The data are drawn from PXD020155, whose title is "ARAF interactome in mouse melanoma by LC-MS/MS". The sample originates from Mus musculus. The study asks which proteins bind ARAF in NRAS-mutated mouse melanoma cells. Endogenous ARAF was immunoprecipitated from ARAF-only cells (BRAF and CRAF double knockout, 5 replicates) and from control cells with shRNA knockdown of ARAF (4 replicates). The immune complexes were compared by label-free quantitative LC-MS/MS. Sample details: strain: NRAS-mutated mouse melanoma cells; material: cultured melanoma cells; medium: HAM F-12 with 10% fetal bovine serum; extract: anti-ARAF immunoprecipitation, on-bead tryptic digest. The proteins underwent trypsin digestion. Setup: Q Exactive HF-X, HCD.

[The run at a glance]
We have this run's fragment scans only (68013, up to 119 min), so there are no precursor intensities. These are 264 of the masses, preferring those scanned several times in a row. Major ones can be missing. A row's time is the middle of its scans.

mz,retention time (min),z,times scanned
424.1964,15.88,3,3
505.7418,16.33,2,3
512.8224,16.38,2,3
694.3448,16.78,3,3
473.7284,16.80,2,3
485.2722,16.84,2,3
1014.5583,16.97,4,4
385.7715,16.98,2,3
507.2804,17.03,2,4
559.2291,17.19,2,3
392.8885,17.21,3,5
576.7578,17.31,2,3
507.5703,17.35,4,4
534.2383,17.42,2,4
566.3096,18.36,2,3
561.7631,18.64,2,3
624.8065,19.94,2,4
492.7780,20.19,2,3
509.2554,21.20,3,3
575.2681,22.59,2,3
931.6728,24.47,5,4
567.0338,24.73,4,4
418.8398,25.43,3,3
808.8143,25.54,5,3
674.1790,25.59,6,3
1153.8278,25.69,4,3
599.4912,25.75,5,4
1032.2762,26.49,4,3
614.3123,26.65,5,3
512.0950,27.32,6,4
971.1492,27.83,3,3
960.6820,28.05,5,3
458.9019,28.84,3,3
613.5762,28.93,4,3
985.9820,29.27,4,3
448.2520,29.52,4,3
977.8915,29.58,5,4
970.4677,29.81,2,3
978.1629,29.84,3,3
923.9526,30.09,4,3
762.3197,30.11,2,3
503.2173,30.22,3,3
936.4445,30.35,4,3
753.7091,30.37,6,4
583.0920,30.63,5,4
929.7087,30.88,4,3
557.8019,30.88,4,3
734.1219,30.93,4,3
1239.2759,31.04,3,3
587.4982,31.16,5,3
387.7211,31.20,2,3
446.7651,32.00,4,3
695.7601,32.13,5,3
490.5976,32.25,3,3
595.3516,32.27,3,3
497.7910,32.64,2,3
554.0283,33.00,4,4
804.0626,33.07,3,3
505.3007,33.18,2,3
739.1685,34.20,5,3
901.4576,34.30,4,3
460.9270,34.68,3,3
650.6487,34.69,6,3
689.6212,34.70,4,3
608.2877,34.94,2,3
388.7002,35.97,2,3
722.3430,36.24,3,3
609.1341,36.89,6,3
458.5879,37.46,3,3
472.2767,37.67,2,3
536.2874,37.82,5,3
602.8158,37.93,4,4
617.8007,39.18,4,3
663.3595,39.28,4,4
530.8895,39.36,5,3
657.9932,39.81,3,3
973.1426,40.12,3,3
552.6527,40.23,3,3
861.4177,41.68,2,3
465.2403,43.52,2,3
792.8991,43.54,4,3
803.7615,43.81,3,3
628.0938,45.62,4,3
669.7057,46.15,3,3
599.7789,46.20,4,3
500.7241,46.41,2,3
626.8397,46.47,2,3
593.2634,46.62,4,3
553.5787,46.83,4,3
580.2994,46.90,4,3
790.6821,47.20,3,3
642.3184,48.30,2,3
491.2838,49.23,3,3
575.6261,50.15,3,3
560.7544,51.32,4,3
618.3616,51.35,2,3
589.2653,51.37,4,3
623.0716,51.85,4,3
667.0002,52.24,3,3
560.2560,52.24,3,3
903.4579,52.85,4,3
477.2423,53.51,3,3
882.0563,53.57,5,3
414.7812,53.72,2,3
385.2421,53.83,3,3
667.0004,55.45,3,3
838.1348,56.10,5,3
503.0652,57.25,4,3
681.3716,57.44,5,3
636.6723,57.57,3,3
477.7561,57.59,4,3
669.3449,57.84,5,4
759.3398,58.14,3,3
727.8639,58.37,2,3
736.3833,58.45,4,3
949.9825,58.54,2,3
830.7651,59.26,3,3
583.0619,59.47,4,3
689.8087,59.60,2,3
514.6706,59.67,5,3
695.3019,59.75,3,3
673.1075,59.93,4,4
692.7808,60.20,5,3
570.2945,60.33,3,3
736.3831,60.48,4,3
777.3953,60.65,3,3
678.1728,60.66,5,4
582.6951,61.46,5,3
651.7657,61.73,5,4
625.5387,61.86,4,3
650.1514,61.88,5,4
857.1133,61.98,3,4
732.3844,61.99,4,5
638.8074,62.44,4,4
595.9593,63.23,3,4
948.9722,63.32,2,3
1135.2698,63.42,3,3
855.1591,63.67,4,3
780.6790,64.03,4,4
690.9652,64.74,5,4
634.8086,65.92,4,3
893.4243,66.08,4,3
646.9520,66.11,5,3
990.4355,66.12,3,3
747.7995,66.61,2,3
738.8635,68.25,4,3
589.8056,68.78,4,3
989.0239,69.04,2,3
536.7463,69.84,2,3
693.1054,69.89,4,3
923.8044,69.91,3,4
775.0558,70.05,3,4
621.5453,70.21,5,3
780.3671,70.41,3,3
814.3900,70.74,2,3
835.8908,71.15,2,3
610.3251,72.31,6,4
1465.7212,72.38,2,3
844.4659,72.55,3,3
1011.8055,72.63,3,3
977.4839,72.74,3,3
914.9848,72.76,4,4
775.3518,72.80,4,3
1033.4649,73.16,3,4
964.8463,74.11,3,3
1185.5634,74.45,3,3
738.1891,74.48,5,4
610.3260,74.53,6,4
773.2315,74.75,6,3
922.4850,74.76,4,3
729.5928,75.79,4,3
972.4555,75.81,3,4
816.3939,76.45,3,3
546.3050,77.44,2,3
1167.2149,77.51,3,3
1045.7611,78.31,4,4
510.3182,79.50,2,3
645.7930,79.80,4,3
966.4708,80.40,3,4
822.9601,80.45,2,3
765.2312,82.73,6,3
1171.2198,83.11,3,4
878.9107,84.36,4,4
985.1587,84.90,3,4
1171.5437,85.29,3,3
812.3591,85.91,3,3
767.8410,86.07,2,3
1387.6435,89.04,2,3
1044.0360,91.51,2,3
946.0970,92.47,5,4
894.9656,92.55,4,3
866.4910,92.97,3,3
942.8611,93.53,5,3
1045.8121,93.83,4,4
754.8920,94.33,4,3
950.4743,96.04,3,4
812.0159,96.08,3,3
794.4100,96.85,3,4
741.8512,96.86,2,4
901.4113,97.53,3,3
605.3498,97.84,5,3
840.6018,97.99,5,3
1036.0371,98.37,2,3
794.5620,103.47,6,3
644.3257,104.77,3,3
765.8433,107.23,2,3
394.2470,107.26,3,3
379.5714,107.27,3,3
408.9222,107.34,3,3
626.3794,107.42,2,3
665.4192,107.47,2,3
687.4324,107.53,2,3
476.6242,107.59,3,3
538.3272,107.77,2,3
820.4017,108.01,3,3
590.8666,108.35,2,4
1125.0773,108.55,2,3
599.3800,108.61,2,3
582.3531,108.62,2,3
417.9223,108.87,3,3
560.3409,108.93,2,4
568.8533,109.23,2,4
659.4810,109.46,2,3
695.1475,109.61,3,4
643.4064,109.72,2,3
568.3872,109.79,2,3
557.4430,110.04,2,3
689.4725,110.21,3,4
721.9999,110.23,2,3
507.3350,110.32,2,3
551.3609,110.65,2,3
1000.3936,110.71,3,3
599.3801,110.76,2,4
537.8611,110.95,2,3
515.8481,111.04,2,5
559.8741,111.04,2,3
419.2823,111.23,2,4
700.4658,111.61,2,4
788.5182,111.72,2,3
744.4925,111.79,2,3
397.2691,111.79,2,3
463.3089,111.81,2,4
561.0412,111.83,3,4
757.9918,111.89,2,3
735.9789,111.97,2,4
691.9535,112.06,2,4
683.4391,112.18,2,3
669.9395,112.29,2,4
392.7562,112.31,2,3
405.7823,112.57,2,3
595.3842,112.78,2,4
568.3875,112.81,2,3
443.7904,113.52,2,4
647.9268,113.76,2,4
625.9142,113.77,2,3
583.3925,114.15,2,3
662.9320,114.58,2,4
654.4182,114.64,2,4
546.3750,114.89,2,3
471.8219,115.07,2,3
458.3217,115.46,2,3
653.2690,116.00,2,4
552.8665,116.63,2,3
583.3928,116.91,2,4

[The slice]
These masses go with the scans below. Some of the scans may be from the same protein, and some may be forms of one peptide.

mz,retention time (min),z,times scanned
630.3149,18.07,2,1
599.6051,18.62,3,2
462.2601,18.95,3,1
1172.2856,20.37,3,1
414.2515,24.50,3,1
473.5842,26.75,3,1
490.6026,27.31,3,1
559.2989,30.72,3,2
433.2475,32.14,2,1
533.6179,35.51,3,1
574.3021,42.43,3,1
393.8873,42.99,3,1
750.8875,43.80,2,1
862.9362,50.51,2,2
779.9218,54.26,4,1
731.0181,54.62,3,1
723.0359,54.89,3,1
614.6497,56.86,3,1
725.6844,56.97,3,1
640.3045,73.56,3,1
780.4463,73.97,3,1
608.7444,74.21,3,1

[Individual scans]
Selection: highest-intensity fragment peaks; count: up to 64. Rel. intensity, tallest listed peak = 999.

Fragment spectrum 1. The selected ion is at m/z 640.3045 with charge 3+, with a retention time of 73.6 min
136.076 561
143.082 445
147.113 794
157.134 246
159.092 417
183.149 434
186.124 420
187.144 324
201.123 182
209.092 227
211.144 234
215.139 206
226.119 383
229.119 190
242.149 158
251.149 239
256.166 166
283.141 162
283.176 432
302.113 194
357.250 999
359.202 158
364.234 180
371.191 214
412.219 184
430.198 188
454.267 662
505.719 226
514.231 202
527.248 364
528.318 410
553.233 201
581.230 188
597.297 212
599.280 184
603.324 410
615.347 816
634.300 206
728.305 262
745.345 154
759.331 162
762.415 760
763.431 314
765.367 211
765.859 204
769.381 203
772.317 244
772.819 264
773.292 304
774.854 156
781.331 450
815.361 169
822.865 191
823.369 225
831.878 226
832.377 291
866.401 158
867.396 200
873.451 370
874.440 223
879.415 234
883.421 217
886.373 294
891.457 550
Proposed peptide: no reliable match

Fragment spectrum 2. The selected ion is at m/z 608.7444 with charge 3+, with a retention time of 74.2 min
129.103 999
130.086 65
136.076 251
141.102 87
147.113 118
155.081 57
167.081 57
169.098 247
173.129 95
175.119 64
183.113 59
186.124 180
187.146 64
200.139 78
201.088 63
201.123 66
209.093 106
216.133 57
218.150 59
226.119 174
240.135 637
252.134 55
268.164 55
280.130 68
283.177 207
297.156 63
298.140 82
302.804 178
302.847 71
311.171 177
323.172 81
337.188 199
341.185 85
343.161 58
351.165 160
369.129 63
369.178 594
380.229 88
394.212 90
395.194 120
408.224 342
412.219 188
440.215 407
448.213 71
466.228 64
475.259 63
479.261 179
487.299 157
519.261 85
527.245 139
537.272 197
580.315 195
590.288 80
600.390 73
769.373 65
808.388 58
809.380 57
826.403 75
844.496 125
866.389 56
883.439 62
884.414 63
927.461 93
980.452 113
Proposed peptide: no peptide assigned

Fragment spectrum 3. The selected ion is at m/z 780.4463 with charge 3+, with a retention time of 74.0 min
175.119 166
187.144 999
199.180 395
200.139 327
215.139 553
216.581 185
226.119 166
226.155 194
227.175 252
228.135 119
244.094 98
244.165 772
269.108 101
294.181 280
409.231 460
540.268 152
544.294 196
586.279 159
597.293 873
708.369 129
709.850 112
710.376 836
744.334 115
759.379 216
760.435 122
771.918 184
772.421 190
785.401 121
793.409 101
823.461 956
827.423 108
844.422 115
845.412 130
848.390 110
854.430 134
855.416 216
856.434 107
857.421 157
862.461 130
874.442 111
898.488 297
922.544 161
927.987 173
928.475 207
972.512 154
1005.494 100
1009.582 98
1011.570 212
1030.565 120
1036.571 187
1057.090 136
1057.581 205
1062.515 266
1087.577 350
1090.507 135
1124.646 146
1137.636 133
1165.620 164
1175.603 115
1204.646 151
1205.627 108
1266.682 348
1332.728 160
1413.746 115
Proposed peptide: ILEDDLKAIIKPQYVDQIPK
Chance of being right: 0.90
Protein: ATP-binding cassette sub-family E member 1 (Abce1, P61222)
Annotated peaks: 199.180 is a2; 226.155 is y2-H2O; 227.175 is b2; 244.165 is y2; 544.294 is y9 2+; 586.279 is b5; 862.461 is y7; 898.488 is b8; 972.512 is y8-H2O; 1011.570 is b9; 1057.090 is y18 2+; 1087.577 is y9; 1124.646 is b10
Probably co-isolated: TIIDKSSEMGIENVILGMPHR, charge 3, m/z 780.74; its peaks: 175.119 is y1; 215.139 is b2; 409.231 is y3; 540.268 is y4; 597.293 is y5; 710.376 is y6; 823.461 is y7; 1005.494 is b9; 1036.571 is y9; 1062.515 is b10; 1165.620 is y10; 1175.603 is b11

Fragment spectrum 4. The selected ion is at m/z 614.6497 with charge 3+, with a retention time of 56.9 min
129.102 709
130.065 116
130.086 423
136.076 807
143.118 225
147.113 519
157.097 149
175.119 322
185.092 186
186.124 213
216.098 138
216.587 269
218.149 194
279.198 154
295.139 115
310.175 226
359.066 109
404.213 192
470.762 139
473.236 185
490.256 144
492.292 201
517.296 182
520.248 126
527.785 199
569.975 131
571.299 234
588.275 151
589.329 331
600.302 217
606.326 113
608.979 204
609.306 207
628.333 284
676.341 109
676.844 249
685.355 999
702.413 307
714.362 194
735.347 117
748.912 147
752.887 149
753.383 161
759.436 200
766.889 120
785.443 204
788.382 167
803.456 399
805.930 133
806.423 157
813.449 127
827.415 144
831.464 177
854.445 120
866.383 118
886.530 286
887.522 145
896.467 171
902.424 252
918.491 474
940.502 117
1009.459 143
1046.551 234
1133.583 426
Proposed peptide: RWFVLTHNSLDYYK
Chance of being right: 0.99
Protein: Unconventional myosin-X (Myo10, F8VQB6)
Annotated peaks: 129.102 is y1-H2O; 130.086 is y1-NH3; 136.076 is Y immonium; 147.113 is y1; 310.175 is y2; 470.762 is b7 2+; 473.236 is y3; 490.256 is b3; 520.248 is y8 2+; 527.785 is b8 2+; 571.299 is b9 2+; 588.275 is y4; 589.329 is b4; 608.979 is precursor-NH3 3+; 676.341 is b11-H2O 2+; 676.844 is y11 2+; 685.355 is b11 2+; 702.413 is b5; 766.889 is b12 2+; 785.443 is b6-H2O; 788.382 is y6; 803.456 is b6; 902.424 is y7; 940.502 is b7

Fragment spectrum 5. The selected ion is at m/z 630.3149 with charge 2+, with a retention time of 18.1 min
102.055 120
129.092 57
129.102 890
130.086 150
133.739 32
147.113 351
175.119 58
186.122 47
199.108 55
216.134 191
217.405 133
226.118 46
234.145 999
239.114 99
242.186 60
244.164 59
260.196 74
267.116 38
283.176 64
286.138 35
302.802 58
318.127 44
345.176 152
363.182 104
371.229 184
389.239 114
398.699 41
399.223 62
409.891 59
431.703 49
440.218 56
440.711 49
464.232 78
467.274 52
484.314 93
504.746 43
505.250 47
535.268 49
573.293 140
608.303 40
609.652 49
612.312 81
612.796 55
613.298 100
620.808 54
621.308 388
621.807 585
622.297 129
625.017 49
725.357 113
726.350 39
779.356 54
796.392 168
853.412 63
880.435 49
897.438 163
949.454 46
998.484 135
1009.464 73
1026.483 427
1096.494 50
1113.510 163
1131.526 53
Proposed peptide: NPVREEATESK
Chance of being right: 0.99
Protein: U2 snRNP-associated SURP motif-containing protein (U2surp, Q6NV83)
Annotated peaks: 102.055 is E immonium; 129.102 is y1-H2O; 130.086 is y1-NH3; 147.113 is y1; 216.134 is y2-H2O; 234.145 is y2; 283.176 is a3; 318.127 is int TES; 345.176 is y3-H2O; 363.182 is y3; 398.699 is b7 2+; 440.218 is b8-H2O 2+; 440.711 is b8-NH3 2+; 464.232 is y4; 467.274 is b4; 504.746 is b9-H2O 2+; 505.250 is b9-H2O 2+ iso1; 535.268 is y5; 573.293 is y10 2+; 621.308 is precursor-H2O 2+; 621.807 is precursor-NH3 2+; 725.357 is b6; 779.356 is b7-NH3; 796.392 is b7; 897.438 is b8; 949.454 is y8; 998.484 is a9; 1009.464 is b9-NH3; 1026.483 is b9; 1096.494 is b10-NH3; 1113.510 is b10

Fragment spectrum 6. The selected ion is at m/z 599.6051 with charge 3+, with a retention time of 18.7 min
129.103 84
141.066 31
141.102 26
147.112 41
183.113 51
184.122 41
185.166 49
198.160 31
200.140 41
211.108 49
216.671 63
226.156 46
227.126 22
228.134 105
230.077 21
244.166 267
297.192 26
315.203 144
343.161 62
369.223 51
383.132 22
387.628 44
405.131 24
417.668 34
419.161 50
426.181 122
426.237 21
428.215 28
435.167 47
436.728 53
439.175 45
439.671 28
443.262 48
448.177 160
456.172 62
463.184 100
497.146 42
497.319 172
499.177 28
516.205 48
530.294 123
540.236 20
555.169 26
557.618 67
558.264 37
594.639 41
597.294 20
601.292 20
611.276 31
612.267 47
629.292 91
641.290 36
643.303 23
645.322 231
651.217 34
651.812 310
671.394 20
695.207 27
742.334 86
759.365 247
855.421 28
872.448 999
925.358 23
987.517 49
Proposed peptide: not identified

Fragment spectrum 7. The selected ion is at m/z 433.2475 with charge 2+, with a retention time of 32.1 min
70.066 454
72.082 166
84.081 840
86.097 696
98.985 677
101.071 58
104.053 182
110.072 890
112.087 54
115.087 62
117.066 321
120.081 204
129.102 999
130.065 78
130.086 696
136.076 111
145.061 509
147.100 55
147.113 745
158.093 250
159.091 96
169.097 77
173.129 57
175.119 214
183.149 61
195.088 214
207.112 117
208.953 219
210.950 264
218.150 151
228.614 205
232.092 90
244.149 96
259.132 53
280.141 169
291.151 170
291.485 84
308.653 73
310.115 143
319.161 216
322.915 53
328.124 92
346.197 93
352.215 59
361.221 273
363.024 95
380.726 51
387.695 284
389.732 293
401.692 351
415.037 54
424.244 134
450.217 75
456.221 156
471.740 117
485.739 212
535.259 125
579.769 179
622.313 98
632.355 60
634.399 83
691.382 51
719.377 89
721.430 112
Proposed peptide: SGSFRLAK
Chance of being right: 0.99
Protein: Histone H1.0 (H1-0, P10922)
Annotated peaks: 84.081 is K-NH3 immonium; 86.097 is L/I immonium; 112.087 is R-NH3 immonium; 117.066 is a2; 120.081 is F immonium; 129.102 is y1-H2O; 130.086 is y1-NH3; 145.061 is b2; 147.113 is y1; 218.150 is y2; 232.092 is b3; 259.132 is b5-H2O 2+; 352.215 is y6-H2O 2+; 361.221 is y6 2+; 380.726 is y7-H2O 2+; 389.732 is y7 2+; 424.244 is precursor-H2O 2+; 535.259 is b5; 634.399 is y5; 719.377 is b7; 721.430 is y6

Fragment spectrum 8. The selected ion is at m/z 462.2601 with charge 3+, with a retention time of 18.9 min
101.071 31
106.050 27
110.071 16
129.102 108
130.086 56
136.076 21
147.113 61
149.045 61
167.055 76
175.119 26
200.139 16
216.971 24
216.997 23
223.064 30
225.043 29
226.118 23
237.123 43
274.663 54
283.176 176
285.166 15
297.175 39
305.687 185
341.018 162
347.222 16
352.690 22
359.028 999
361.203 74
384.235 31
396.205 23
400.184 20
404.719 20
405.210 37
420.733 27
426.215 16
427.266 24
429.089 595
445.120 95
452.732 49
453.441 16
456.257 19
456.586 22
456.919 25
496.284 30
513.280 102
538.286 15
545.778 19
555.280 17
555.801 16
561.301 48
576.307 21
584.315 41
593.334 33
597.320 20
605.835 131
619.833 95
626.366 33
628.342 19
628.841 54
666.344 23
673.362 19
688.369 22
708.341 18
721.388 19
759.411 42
Proposed peptide: RQVEIAQREGAK
Chance of being right: 0.99
Protein: Argininosuccinate synthase (Ass1, P16460)
Annotated peaks: 101.071 is Q immonium; 129.102 is y1-H2O; 130.086 is y1-NH3; 147.113 is y1; 200.139 is y2-H2O; 285.166 is b2; 384.235 is b3; 404.719 is b7-NH3 2+; 456.257 is precursor-H2O 3+; 456.586 is precursor-NH3 3+; 456.919 is precursor-NH3 3+ iso1; 513.280 is b4; 555.801 is b9 2+; 584.315 is b10 2+; 605.835 is y11-H2O 2+; 619.833 is b11 2+; 626.366 is b5; 688.369 is y6; 759.411 is y7

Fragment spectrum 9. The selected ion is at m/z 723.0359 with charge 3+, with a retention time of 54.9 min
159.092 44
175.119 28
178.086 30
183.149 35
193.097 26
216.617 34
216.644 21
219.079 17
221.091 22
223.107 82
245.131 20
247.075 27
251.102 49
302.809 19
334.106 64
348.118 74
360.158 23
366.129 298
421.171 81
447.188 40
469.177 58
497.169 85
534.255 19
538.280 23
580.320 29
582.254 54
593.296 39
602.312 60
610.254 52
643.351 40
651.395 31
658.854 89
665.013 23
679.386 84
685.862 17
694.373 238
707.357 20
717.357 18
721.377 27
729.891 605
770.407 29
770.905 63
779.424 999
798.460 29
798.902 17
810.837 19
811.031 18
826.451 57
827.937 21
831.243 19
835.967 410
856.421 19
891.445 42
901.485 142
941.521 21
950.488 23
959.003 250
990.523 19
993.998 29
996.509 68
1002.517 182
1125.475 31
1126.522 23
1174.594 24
Proposed peptide: YSDMIVAAIQAEKNRAGSSR
Chance of being right: 0.99
Protein: Histone H1.0 (H1-0, P10922)
Annotated peaks: 175.119 is y1; 219.079 is int DM-CO; 223.107 is a2; 245.131 is int MI; 247.075 is int DM; 251.102 is b2; 334.106 is int SDM; 348.118 is b3-H2O; 360.158 is int DMI; 366.129 is b3; 447.188 is int SDMI; 469.177 is a4; 497.169 is b4; 538.280 is y10 2+; 582.254 is a5; 602.312 is y11 2+; 610.254 is b5; 658.854 is y12 2+; 685.862 is y13-NH3 2+; 694.373 is y13 2+; 717.357 is precursor-NH3 3+; 721.377 is y14-NH3 2+; 729.891 is y14 2+; 770.905 is y15-NH3 2+; 779.424 is y15 2+; 835.967 is y16 2+; 901.485 is y17 2+; 950.488 is y18-NH3 2+; 959.003 is y18 2+; 993.998 is y19-NH3 2+; 1002.517 is y19 2+

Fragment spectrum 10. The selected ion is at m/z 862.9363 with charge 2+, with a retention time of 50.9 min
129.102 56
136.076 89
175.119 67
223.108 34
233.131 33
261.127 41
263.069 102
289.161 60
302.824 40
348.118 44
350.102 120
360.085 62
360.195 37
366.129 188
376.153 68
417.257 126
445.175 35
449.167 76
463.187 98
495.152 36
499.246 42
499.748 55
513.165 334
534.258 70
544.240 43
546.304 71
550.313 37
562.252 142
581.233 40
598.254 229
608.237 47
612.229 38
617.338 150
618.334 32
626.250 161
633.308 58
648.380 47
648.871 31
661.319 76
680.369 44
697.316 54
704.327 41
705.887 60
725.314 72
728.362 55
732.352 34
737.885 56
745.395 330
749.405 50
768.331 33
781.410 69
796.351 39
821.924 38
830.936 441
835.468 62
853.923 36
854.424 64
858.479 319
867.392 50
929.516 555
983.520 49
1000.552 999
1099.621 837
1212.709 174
Compared with scan 9, the neutral mass is about 442.23 Da lighter. The peaks in common include scan 9's b3 and y1. Moved by the same mass, divided by the ion's charge: scan 9's y17 2+ to 680.369 (y12 2+ here), y18 2+ to 737.885 (y13 2+ here), y19 2+ to 781.410 (y14 2+ here).
Proposed peptide: YSDM[+15.9949]IVAAIQAEKNR
Chance of being right: 0.99
Protein: Histone H1.0 (H1-0, P10922)
Annotated peaks: 136.076 is Y immonium; 175.119 is y1; 223.108 is a2; 233.131 is int M[+15.9949]I-CO; 261.127 is int M[+15.9949]I; 263.069 is int DM[+15.9949]; 289.161 is y2; 348.118 is b3-H2O; 350.102 is int SDM[+15.9949]; 360.195 is int M[+15.9949]IV; 366.129 is b3; 376.153 is int DM[+15.9949]I; 417.257 is y3; 449.167 is b4-CH4SO; 463.187 is int SDM[+15.9949]I; 495.152 is b4-H2O; 513.165 is b4; 546.304 is y4; 550.313 is y10 2+; 562.252 is b5-CH4SO; 598.254 is a5; 608.237 is b5-H2O; 617.338 is y5; 626.250 is b5; 661.319 is b6-CH4SO; 680.369 is y12 2+; 705.887 is y13-CH4SO 2+; 725.314 is b6; 728.362 is y6-NH3; 732.352 is b7-CH4SO; 737.885 is y13 2+; 745.395 is y6; 749.405 is y14-CH4SO 2+; 781.410 is y14 2+; 796.351 is b7; 830.936 is precursor-CH4SO 2+; 853.923 is precursor-H2O 2+; 854.424 is precursor-NH3 2+; 858.479 is y7; 867.392 is b8; 929.516 is y8; 983.520 is y9-NH3; 1000.552 is y9; 1099.621 is y10; 1212.709 is y11

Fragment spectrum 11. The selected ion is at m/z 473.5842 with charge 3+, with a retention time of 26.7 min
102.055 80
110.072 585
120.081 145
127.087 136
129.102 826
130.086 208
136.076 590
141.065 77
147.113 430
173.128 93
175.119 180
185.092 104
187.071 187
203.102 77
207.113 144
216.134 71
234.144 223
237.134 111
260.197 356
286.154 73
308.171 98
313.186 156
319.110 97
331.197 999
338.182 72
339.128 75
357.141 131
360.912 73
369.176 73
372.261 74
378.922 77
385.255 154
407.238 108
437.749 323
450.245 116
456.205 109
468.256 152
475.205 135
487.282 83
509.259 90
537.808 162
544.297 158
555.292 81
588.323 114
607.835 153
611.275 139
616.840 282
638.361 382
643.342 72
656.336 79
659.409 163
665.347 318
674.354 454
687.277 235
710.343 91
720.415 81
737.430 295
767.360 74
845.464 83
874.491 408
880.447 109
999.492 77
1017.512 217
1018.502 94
Proposed peptide: none found

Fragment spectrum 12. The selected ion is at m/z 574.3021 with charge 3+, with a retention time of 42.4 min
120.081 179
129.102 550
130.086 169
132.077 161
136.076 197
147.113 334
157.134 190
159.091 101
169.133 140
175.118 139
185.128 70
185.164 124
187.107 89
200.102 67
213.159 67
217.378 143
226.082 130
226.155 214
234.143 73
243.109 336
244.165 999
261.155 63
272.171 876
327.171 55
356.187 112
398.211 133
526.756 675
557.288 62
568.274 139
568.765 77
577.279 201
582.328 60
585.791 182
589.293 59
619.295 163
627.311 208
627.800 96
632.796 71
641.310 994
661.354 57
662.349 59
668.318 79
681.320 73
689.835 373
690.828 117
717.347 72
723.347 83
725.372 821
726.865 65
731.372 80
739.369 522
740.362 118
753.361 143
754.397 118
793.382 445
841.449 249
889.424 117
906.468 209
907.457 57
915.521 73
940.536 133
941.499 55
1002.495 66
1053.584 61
Proposed peptide: RRYQFWDTQPVPK
Chance of being right: 0.99
Protein: Glycylpeptide N-tetradecanoyltransferase 2 (Nmt2, O70311)
Annotated peaks: 120.081 is F immonium; 129.102 is y1-H2O; 130.086 is y1-NH3; 136.076 is Y immonium; 147.113 is y1; 159.091 is W immonium; 226.155 is y2-H2O; 244.165 is y2; 526.756 is b7 2+; 568.274 is b8-H2O 2+; 568.765 is b8-NH3 2+; 577.279 is b8 2+; 632.796 is b9-NH3 2+; 641.310 is b9 2+; 681.320 is b10-NH3 2+; 689.835 is b10 2+; 739.369 is b11 2+

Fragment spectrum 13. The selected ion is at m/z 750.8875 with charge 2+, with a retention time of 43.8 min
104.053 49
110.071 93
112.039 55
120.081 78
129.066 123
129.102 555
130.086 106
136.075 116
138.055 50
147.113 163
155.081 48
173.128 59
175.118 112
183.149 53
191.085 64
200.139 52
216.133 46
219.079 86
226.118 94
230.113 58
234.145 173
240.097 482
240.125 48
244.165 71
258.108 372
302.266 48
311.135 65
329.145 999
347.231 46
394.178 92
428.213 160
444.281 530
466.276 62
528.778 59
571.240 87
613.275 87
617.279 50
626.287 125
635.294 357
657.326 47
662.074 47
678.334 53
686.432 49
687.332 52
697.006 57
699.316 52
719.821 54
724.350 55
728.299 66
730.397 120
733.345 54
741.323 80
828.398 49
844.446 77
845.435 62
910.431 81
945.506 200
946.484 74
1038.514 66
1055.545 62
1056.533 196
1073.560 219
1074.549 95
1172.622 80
Proposed peptide: [+42.0106]-SQAVQTNGTQPLSK
Chance of being right: 0.99
Protein: E3 ubiquitin-protein ligase RING2 (Rnf2, Q9CQJ4)
Annotated peaks: 129.102 is y1-H2O; 130.086 is y1-NH3; 147.113 is y1; 216.133 is y2-H2O; 226.118 is int QP; 230.113 is a2; 234.145 is y2; 240.097 is b2-H2O; 258.108 is b2; 311.135 is b3-H2O; 329.145 is b3; 347.231 is y3; 428.213 is b4; 444.281 is y4; 528.778 is y10-NH3 2+; 657.326 is b6; 730.397 is y7; 828.398 is b8; 844.446 is y8; 945.506 is y9; 1055.545 is y10-H2O; 1056.533 is y10-NH3; 1073.560 is y10; 1172.622 is y11

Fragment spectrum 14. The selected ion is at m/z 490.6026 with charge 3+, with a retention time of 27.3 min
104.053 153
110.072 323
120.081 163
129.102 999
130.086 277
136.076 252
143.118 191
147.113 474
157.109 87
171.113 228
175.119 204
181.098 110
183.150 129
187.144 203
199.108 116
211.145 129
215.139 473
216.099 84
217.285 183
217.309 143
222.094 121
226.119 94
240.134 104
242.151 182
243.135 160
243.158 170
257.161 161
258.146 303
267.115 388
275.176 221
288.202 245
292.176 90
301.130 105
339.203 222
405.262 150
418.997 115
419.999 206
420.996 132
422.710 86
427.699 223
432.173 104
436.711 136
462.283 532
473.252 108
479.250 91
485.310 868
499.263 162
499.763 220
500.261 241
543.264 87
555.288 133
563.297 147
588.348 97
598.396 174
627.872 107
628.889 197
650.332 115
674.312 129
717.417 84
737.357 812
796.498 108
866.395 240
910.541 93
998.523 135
Proposed peptide: MYHKNPTIPIQK
Chance of being right: 0.99
Protein: Glycylpeptide N-tetradecanoyltransferase 2 (Nmt2, O70311)
Annotated peaks: 104.053 is M immonium; 110.072 is H immonium; 129.102 is y1-H2O; 130.086 is y1-NH3; 136.076 is Y immonium; 147.113 is y1; 243.158 is y4 2+; 257.161 is y2-H2O; 258.146 is y2-NH3; 267.115 is a2; 275.176 is y2; 339.203 is int PIQ; 432.173 is b3; 436.711 is b7 2+; 485.310 is y4; 588.348 is y10 2+; 598.396 is y5; 674.312 is b5; 796.498 is y7; 910.541 is y8

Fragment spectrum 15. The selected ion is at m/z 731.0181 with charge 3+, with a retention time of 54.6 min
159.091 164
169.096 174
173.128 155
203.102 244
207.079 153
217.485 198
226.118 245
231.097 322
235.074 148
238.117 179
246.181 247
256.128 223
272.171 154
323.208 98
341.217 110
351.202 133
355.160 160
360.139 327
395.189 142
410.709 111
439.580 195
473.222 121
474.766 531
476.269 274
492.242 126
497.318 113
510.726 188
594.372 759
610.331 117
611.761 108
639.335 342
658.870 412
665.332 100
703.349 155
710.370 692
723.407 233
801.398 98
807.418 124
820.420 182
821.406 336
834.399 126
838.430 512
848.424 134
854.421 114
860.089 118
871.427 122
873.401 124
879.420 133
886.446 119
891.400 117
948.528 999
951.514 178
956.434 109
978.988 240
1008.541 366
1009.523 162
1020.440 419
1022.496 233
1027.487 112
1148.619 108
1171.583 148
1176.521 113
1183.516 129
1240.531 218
Proposed peptide: M[+15.9949]SGSGRELGEYGLQAYTEVK
Chance of being right: 0.99
Protein: Aldehyde dehydrogenase, mitochondrial (Aldh2, P47738)
Annotated peaks: 207.079 is a2; 235.074 is b2; 246.181 is y2; 410.709 is y7-H2O 2+; 476.269 is y4; 510.726 is b10 2+; 611.761 is b12-H2O 2+; 639.335 is y5; 710.370 is y6; 820.420 is y7-H2O; 821.406 is y7-NH3; 838.430 is y7; 891.400 is b9; 951.514 is y8; 978.988 is y18 2+; 1008.541 is y9; 1020.440 is b10; 1022.496 is y19 2+; 1171.583 is y10; 1176.521 is b12-CH4SO; 1183.516 is b11; 1240.531 is b12
Probably co-isolated: TEELKPQVEEKHLEELEEKSATPPPAEPASLPQEPPKPR, charge 6, m/z 731.71; its peaks: 231.097 is b2; 272.171 is y2; 360.139 is b3; 473.222 is b4; 497.318 is y4; 594.372 is y5; 948.528 is y8

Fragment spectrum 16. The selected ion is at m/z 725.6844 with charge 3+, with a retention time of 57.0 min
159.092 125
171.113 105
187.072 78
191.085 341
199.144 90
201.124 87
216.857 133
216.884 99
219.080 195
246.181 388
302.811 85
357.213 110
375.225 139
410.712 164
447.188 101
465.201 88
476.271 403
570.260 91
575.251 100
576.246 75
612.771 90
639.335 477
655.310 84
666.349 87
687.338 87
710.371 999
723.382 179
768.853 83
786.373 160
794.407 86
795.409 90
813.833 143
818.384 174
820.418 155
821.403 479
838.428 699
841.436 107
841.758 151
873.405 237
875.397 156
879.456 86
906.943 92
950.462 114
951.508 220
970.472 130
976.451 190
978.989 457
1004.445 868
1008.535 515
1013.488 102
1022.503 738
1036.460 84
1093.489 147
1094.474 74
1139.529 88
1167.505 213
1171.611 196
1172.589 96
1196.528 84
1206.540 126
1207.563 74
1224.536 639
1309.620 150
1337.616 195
Against scan 15, this peptide measures about 16.00 Da lighter. Shared peaks include that scan's y4, y5, y6, y7, y8, y9, y18 2+ and y19 2+. Moved by the same mass: that scan's b2 to 219.080, b9 to 875.397, b10 to 1004.445, b11 to 1167.505, b12 to 1224.536.
Proposed peptide: MSGSGRELGEYGLQAYTEVK
Chance of being right: 0.99
Protein: Aldehyde dehydrogenase, mitochondrial (Aldh2, P47738)
Annotated peaks: 171.113 is int LG; 187.072 is int GE; 191.085 is a2; 219.080 is b2; 246.181 is y2; 357.213 is y3-H2O; 375.225 is y3; 410.712 is y7-H2O 2+; 465.201 is int AYTE; 476.271 is y4; 575.251 is b11-H2O 2+; 576.246 is b6; 612.771 is b12 2+; 639.335 is y5; 710.371 is y6; 768.853 is b15 2+; 818.384 is b8; 820.418 is y7-H2O; 821.403 is y7-NH3; 838.428 is y7; 875.397 is b9; 950.462 is y17 2+; 951.508 is y8; 970.472 is y18-NH3 2+; 976.451 is a10; 978.989 is y18 2+; 1004.445 is b10; 1008.535 is y9; 1013.488 is y19-H2O 2+; 1022.503 is y19 2+; 1167.505 is b11; 1171.611 is y10; 1224.536 is b12; 1309.620 is a13; 1337.616 is b13

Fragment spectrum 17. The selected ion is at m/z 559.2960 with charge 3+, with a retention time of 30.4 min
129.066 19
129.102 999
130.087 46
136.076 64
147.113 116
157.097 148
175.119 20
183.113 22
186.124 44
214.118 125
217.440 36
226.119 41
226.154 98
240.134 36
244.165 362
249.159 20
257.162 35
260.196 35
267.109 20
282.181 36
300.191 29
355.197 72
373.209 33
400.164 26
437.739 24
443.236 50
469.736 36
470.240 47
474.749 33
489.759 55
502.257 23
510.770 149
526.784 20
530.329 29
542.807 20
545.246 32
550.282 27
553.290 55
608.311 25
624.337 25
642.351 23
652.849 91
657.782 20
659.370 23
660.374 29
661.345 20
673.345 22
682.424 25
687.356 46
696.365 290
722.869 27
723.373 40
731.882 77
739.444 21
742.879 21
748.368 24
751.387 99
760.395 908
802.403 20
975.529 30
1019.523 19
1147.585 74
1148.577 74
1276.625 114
Proposed peptide: GVGASGSFRLAKGDEPK
Chance of being right: 0.99
Protein: Histone H1.0 (H1-0, P10922)
Annotated peaks: 129.066 is int GA; 129.102 is a2; 130.087 is y1-NH3; 147.113 is y1; 157.097 is b2; 186.124 is a3; 214.118 is b3; 226.154 is y2-H2O; 244.165 is y2; 257.162 is int AKG; 355.197 is y3-H2O; 373.209 is y3; 553.290 is precursor-H2O 3+; 624.337 is y11 2+; 652.849 is y12 2+; 673.345 is y6; 687.356 is y13-H2O 2+; 696.365 is y13 2+; 723.373 is y14-NH3 2+; 731.882 is y14 2+; 751.387 is y15-H2O 2+; 760.395 is y15 2+

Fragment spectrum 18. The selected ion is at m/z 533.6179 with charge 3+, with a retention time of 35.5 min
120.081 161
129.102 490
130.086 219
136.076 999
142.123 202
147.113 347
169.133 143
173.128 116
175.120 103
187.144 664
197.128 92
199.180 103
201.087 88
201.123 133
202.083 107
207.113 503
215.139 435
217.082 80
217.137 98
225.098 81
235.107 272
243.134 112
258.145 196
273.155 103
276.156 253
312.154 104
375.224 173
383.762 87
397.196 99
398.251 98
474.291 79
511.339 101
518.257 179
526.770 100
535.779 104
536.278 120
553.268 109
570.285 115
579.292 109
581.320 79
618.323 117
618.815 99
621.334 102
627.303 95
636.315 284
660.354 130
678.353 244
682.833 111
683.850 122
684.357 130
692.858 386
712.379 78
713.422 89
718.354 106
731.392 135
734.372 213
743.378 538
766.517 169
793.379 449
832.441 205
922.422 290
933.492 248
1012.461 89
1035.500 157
Proposed peptide: ITINSHTTAGEVVEK
Chance of being right: 0.99
Protein: Unconventional myosin-X (Myo10, F8VQB6)
Annotated peaks: 129.102 is y1-H2O; 130.086 is y1-NH3; 147.113 is y1; 187.144 is a2; 197.128 is b2-H2O; 202.083 is int NS; 215.139 is b2; 225.098 is int SH; 258.145 is y2-H2O; 276.156 is y2; 375.224 is y3; 474.291 is y4; 526.770 is y10-H2O 2+; 535.779 is y10 2+; 536.278 is y10 2+ iso1; 570.285 is y11-H2O 2+; 579.292 is y11 2+; 636.315 is y12 2+; 660.354 is y6; 683.850 is y13-H2O 2+; 684.357 is y13-H2O 2+ iso1; 692.858 is y13 2+; 718.354 is b14-NH3 2+; 731.392 is y7; 734.372 is y14-H2O 2+; 743.378 is y14 2+; 832.441 is y8; 933.492 is y9

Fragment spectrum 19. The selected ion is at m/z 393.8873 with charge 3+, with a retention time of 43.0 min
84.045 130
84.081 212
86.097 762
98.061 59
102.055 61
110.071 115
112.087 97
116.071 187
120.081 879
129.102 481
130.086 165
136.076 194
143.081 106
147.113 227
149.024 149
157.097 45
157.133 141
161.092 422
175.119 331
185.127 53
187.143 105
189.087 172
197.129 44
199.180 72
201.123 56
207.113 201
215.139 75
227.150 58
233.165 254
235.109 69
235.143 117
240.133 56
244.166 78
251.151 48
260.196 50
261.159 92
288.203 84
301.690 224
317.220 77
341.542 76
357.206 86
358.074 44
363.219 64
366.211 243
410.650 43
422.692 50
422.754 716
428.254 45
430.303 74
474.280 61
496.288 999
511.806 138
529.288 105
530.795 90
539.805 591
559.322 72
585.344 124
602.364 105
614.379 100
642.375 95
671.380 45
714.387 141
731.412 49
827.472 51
Proposed peptide: TSFLEGTLRR
Chance of being right: 0.99
Protein: Unconventional myosin-X (Myo10, F8VQB6)
Annotated peaks: 84.045 is E-H2O immonium; 86.097 is L/I immonium; 102.055 is E immonium; 112.087 is R-NH3 immonium; 120.081 is F immonium; 161.092 is a2; 175.119 is y1; 187.143 is int TL-CO; 189.087 is b2; 197.129 is int TL-H2O; 207.113 is int SF-CO; 215.139 is int TL; 233.165 is int FL-CO; 235.109 is int SF; 261.159 is int FL; 301.690 is y5 2+; 357.206 is y6-H2O 2+; 366.211 is y6 2+; 422.754 is y7 2+; 496.288 is y8 2+; 530.795 is y9-H2O 2+; 539.805 is y9 2+; 585.344 is y5-NH3; 714.387 is y6-NH3; 731.412 is y6; 827.472 is y7-NH3

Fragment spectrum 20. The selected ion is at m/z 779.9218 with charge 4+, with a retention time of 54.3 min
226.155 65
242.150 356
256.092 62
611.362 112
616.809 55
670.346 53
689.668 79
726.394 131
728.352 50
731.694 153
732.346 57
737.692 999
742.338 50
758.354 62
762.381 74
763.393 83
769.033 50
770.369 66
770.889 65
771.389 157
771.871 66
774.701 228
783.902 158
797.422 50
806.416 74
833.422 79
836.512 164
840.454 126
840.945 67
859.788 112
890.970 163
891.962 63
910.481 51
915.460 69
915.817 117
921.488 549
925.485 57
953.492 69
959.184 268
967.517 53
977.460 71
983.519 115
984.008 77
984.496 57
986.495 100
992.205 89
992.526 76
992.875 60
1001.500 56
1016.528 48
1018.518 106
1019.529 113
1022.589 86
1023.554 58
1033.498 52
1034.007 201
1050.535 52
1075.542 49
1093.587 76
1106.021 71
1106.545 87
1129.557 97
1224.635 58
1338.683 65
Proposed peptide: AAVLGENGRVLAGQTLDINMAGEPKPNRPK
Chance of being right: 0.90
Protein: RNA-binding protein Raly (Raly, Q64012)
Annotated peaks: 226.155 is y2-H2O; 242.150 is b3; 611.362 is y5; 726.394 is y13 2+; 783.902 is y14 2+; 836.512 is y7; 840.454 is y15 2+; 890.970 is y16 2+; 921.488 is y26 3+; 959.184 is y27 3+; 967.517 is b10; 983.519 is y18 2+; 992.205 is y28 3+; 1022.589 is y9; 1224.635 is y11; 1338.683 is y12

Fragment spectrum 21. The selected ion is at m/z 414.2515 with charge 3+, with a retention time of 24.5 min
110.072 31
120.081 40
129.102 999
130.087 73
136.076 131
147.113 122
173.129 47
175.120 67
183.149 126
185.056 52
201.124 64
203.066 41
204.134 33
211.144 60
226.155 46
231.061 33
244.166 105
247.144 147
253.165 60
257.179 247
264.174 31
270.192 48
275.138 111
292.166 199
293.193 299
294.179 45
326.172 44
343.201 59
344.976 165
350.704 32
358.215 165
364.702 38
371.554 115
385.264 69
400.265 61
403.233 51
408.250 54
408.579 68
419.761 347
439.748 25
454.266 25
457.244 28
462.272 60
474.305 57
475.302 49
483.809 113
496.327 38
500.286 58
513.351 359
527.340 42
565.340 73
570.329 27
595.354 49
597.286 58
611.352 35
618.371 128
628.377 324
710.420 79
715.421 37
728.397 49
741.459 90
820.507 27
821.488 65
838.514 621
Proposed peptide: unidentified

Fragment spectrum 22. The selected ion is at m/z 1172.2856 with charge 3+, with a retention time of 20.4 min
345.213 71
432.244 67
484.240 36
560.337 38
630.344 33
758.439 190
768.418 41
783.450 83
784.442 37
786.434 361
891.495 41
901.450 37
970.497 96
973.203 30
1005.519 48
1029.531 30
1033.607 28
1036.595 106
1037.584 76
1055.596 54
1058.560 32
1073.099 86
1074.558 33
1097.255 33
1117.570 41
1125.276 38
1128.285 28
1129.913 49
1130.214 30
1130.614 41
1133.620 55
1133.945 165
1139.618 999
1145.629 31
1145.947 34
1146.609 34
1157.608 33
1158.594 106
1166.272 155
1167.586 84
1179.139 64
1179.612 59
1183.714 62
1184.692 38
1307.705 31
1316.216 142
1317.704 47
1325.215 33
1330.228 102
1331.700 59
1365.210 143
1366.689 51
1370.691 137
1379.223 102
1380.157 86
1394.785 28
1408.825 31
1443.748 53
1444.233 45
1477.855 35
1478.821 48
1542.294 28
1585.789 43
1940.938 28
Proposed peptide: no reliable match

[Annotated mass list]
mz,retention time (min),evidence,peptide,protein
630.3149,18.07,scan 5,NPVREEATESK,U2surp
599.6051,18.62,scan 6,unknown,-
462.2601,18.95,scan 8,RQVEIAQREGAK,Ass1
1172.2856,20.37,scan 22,unknown,-
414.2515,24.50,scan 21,unknown,-
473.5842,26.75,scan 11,unknown,-
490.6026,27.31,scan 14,MYHKNPTIPIQK,Nmt2
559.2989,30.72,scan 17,GVGASGSFRLAKGDEPK,H1-0
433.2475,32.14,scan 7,SGSFRLAK,H1-0
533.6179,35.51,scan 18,ITINSHTTAGEVVEK,Myo10
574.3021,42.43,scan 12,RRYQFWDTQPVPK,Nmt2
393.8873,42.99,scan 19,TSFLEGTLRR,Myo10
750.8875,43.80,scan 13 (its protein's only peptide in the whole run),[+42.0106]-SQAVQTNGTQPLSK,Rnf2 (rests on one peptide)
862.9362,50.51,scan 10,YSDM[+15.9949]IVAAIQAEKNR,H1-0
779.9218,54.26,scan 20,AAVLGENGRVLAGQTLDINMAGEPKPNRPK,Raly
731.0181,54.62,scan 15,M[+15.9949]SGSGRELGEYGLQAYTEVK,Aldh2
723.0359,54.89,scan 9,YSDMIVAAIQAEKNRAGSSR,H1-0
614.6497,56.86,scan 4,RWFVLTHNSLDYYK,Myo10
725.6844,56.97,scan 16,MSGSGRELGEYGLQAYTEVK,Aldh2
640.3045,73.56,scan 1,unknown,-
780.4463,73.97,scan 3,ILEDDLKAIIKPQYVDQIPK,Abce1
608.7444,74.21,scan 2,unknown,-

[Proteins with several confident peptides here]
- Scans 4, 18 and 19: 3 peptides of Unconventional myosin-X (Myo10, F8VQB6). These scans cover residues 1421-1434, 1718-1732 and 1886-1895 of its 2062 residues.
- Scans 7, 9, 10 and 17: 4 peptides of Histone H1.0 (H1-0, P10922). These scans cover residues 28-47 and 86-102 of its 194 residues.
- Scans 12 and 14: 2 peptides of Glycylpeptide N-tetradecanoyltransferase 2 (Nmt2, O70311). These scans cover residues 110-121 and 148-160 of its 529 residues.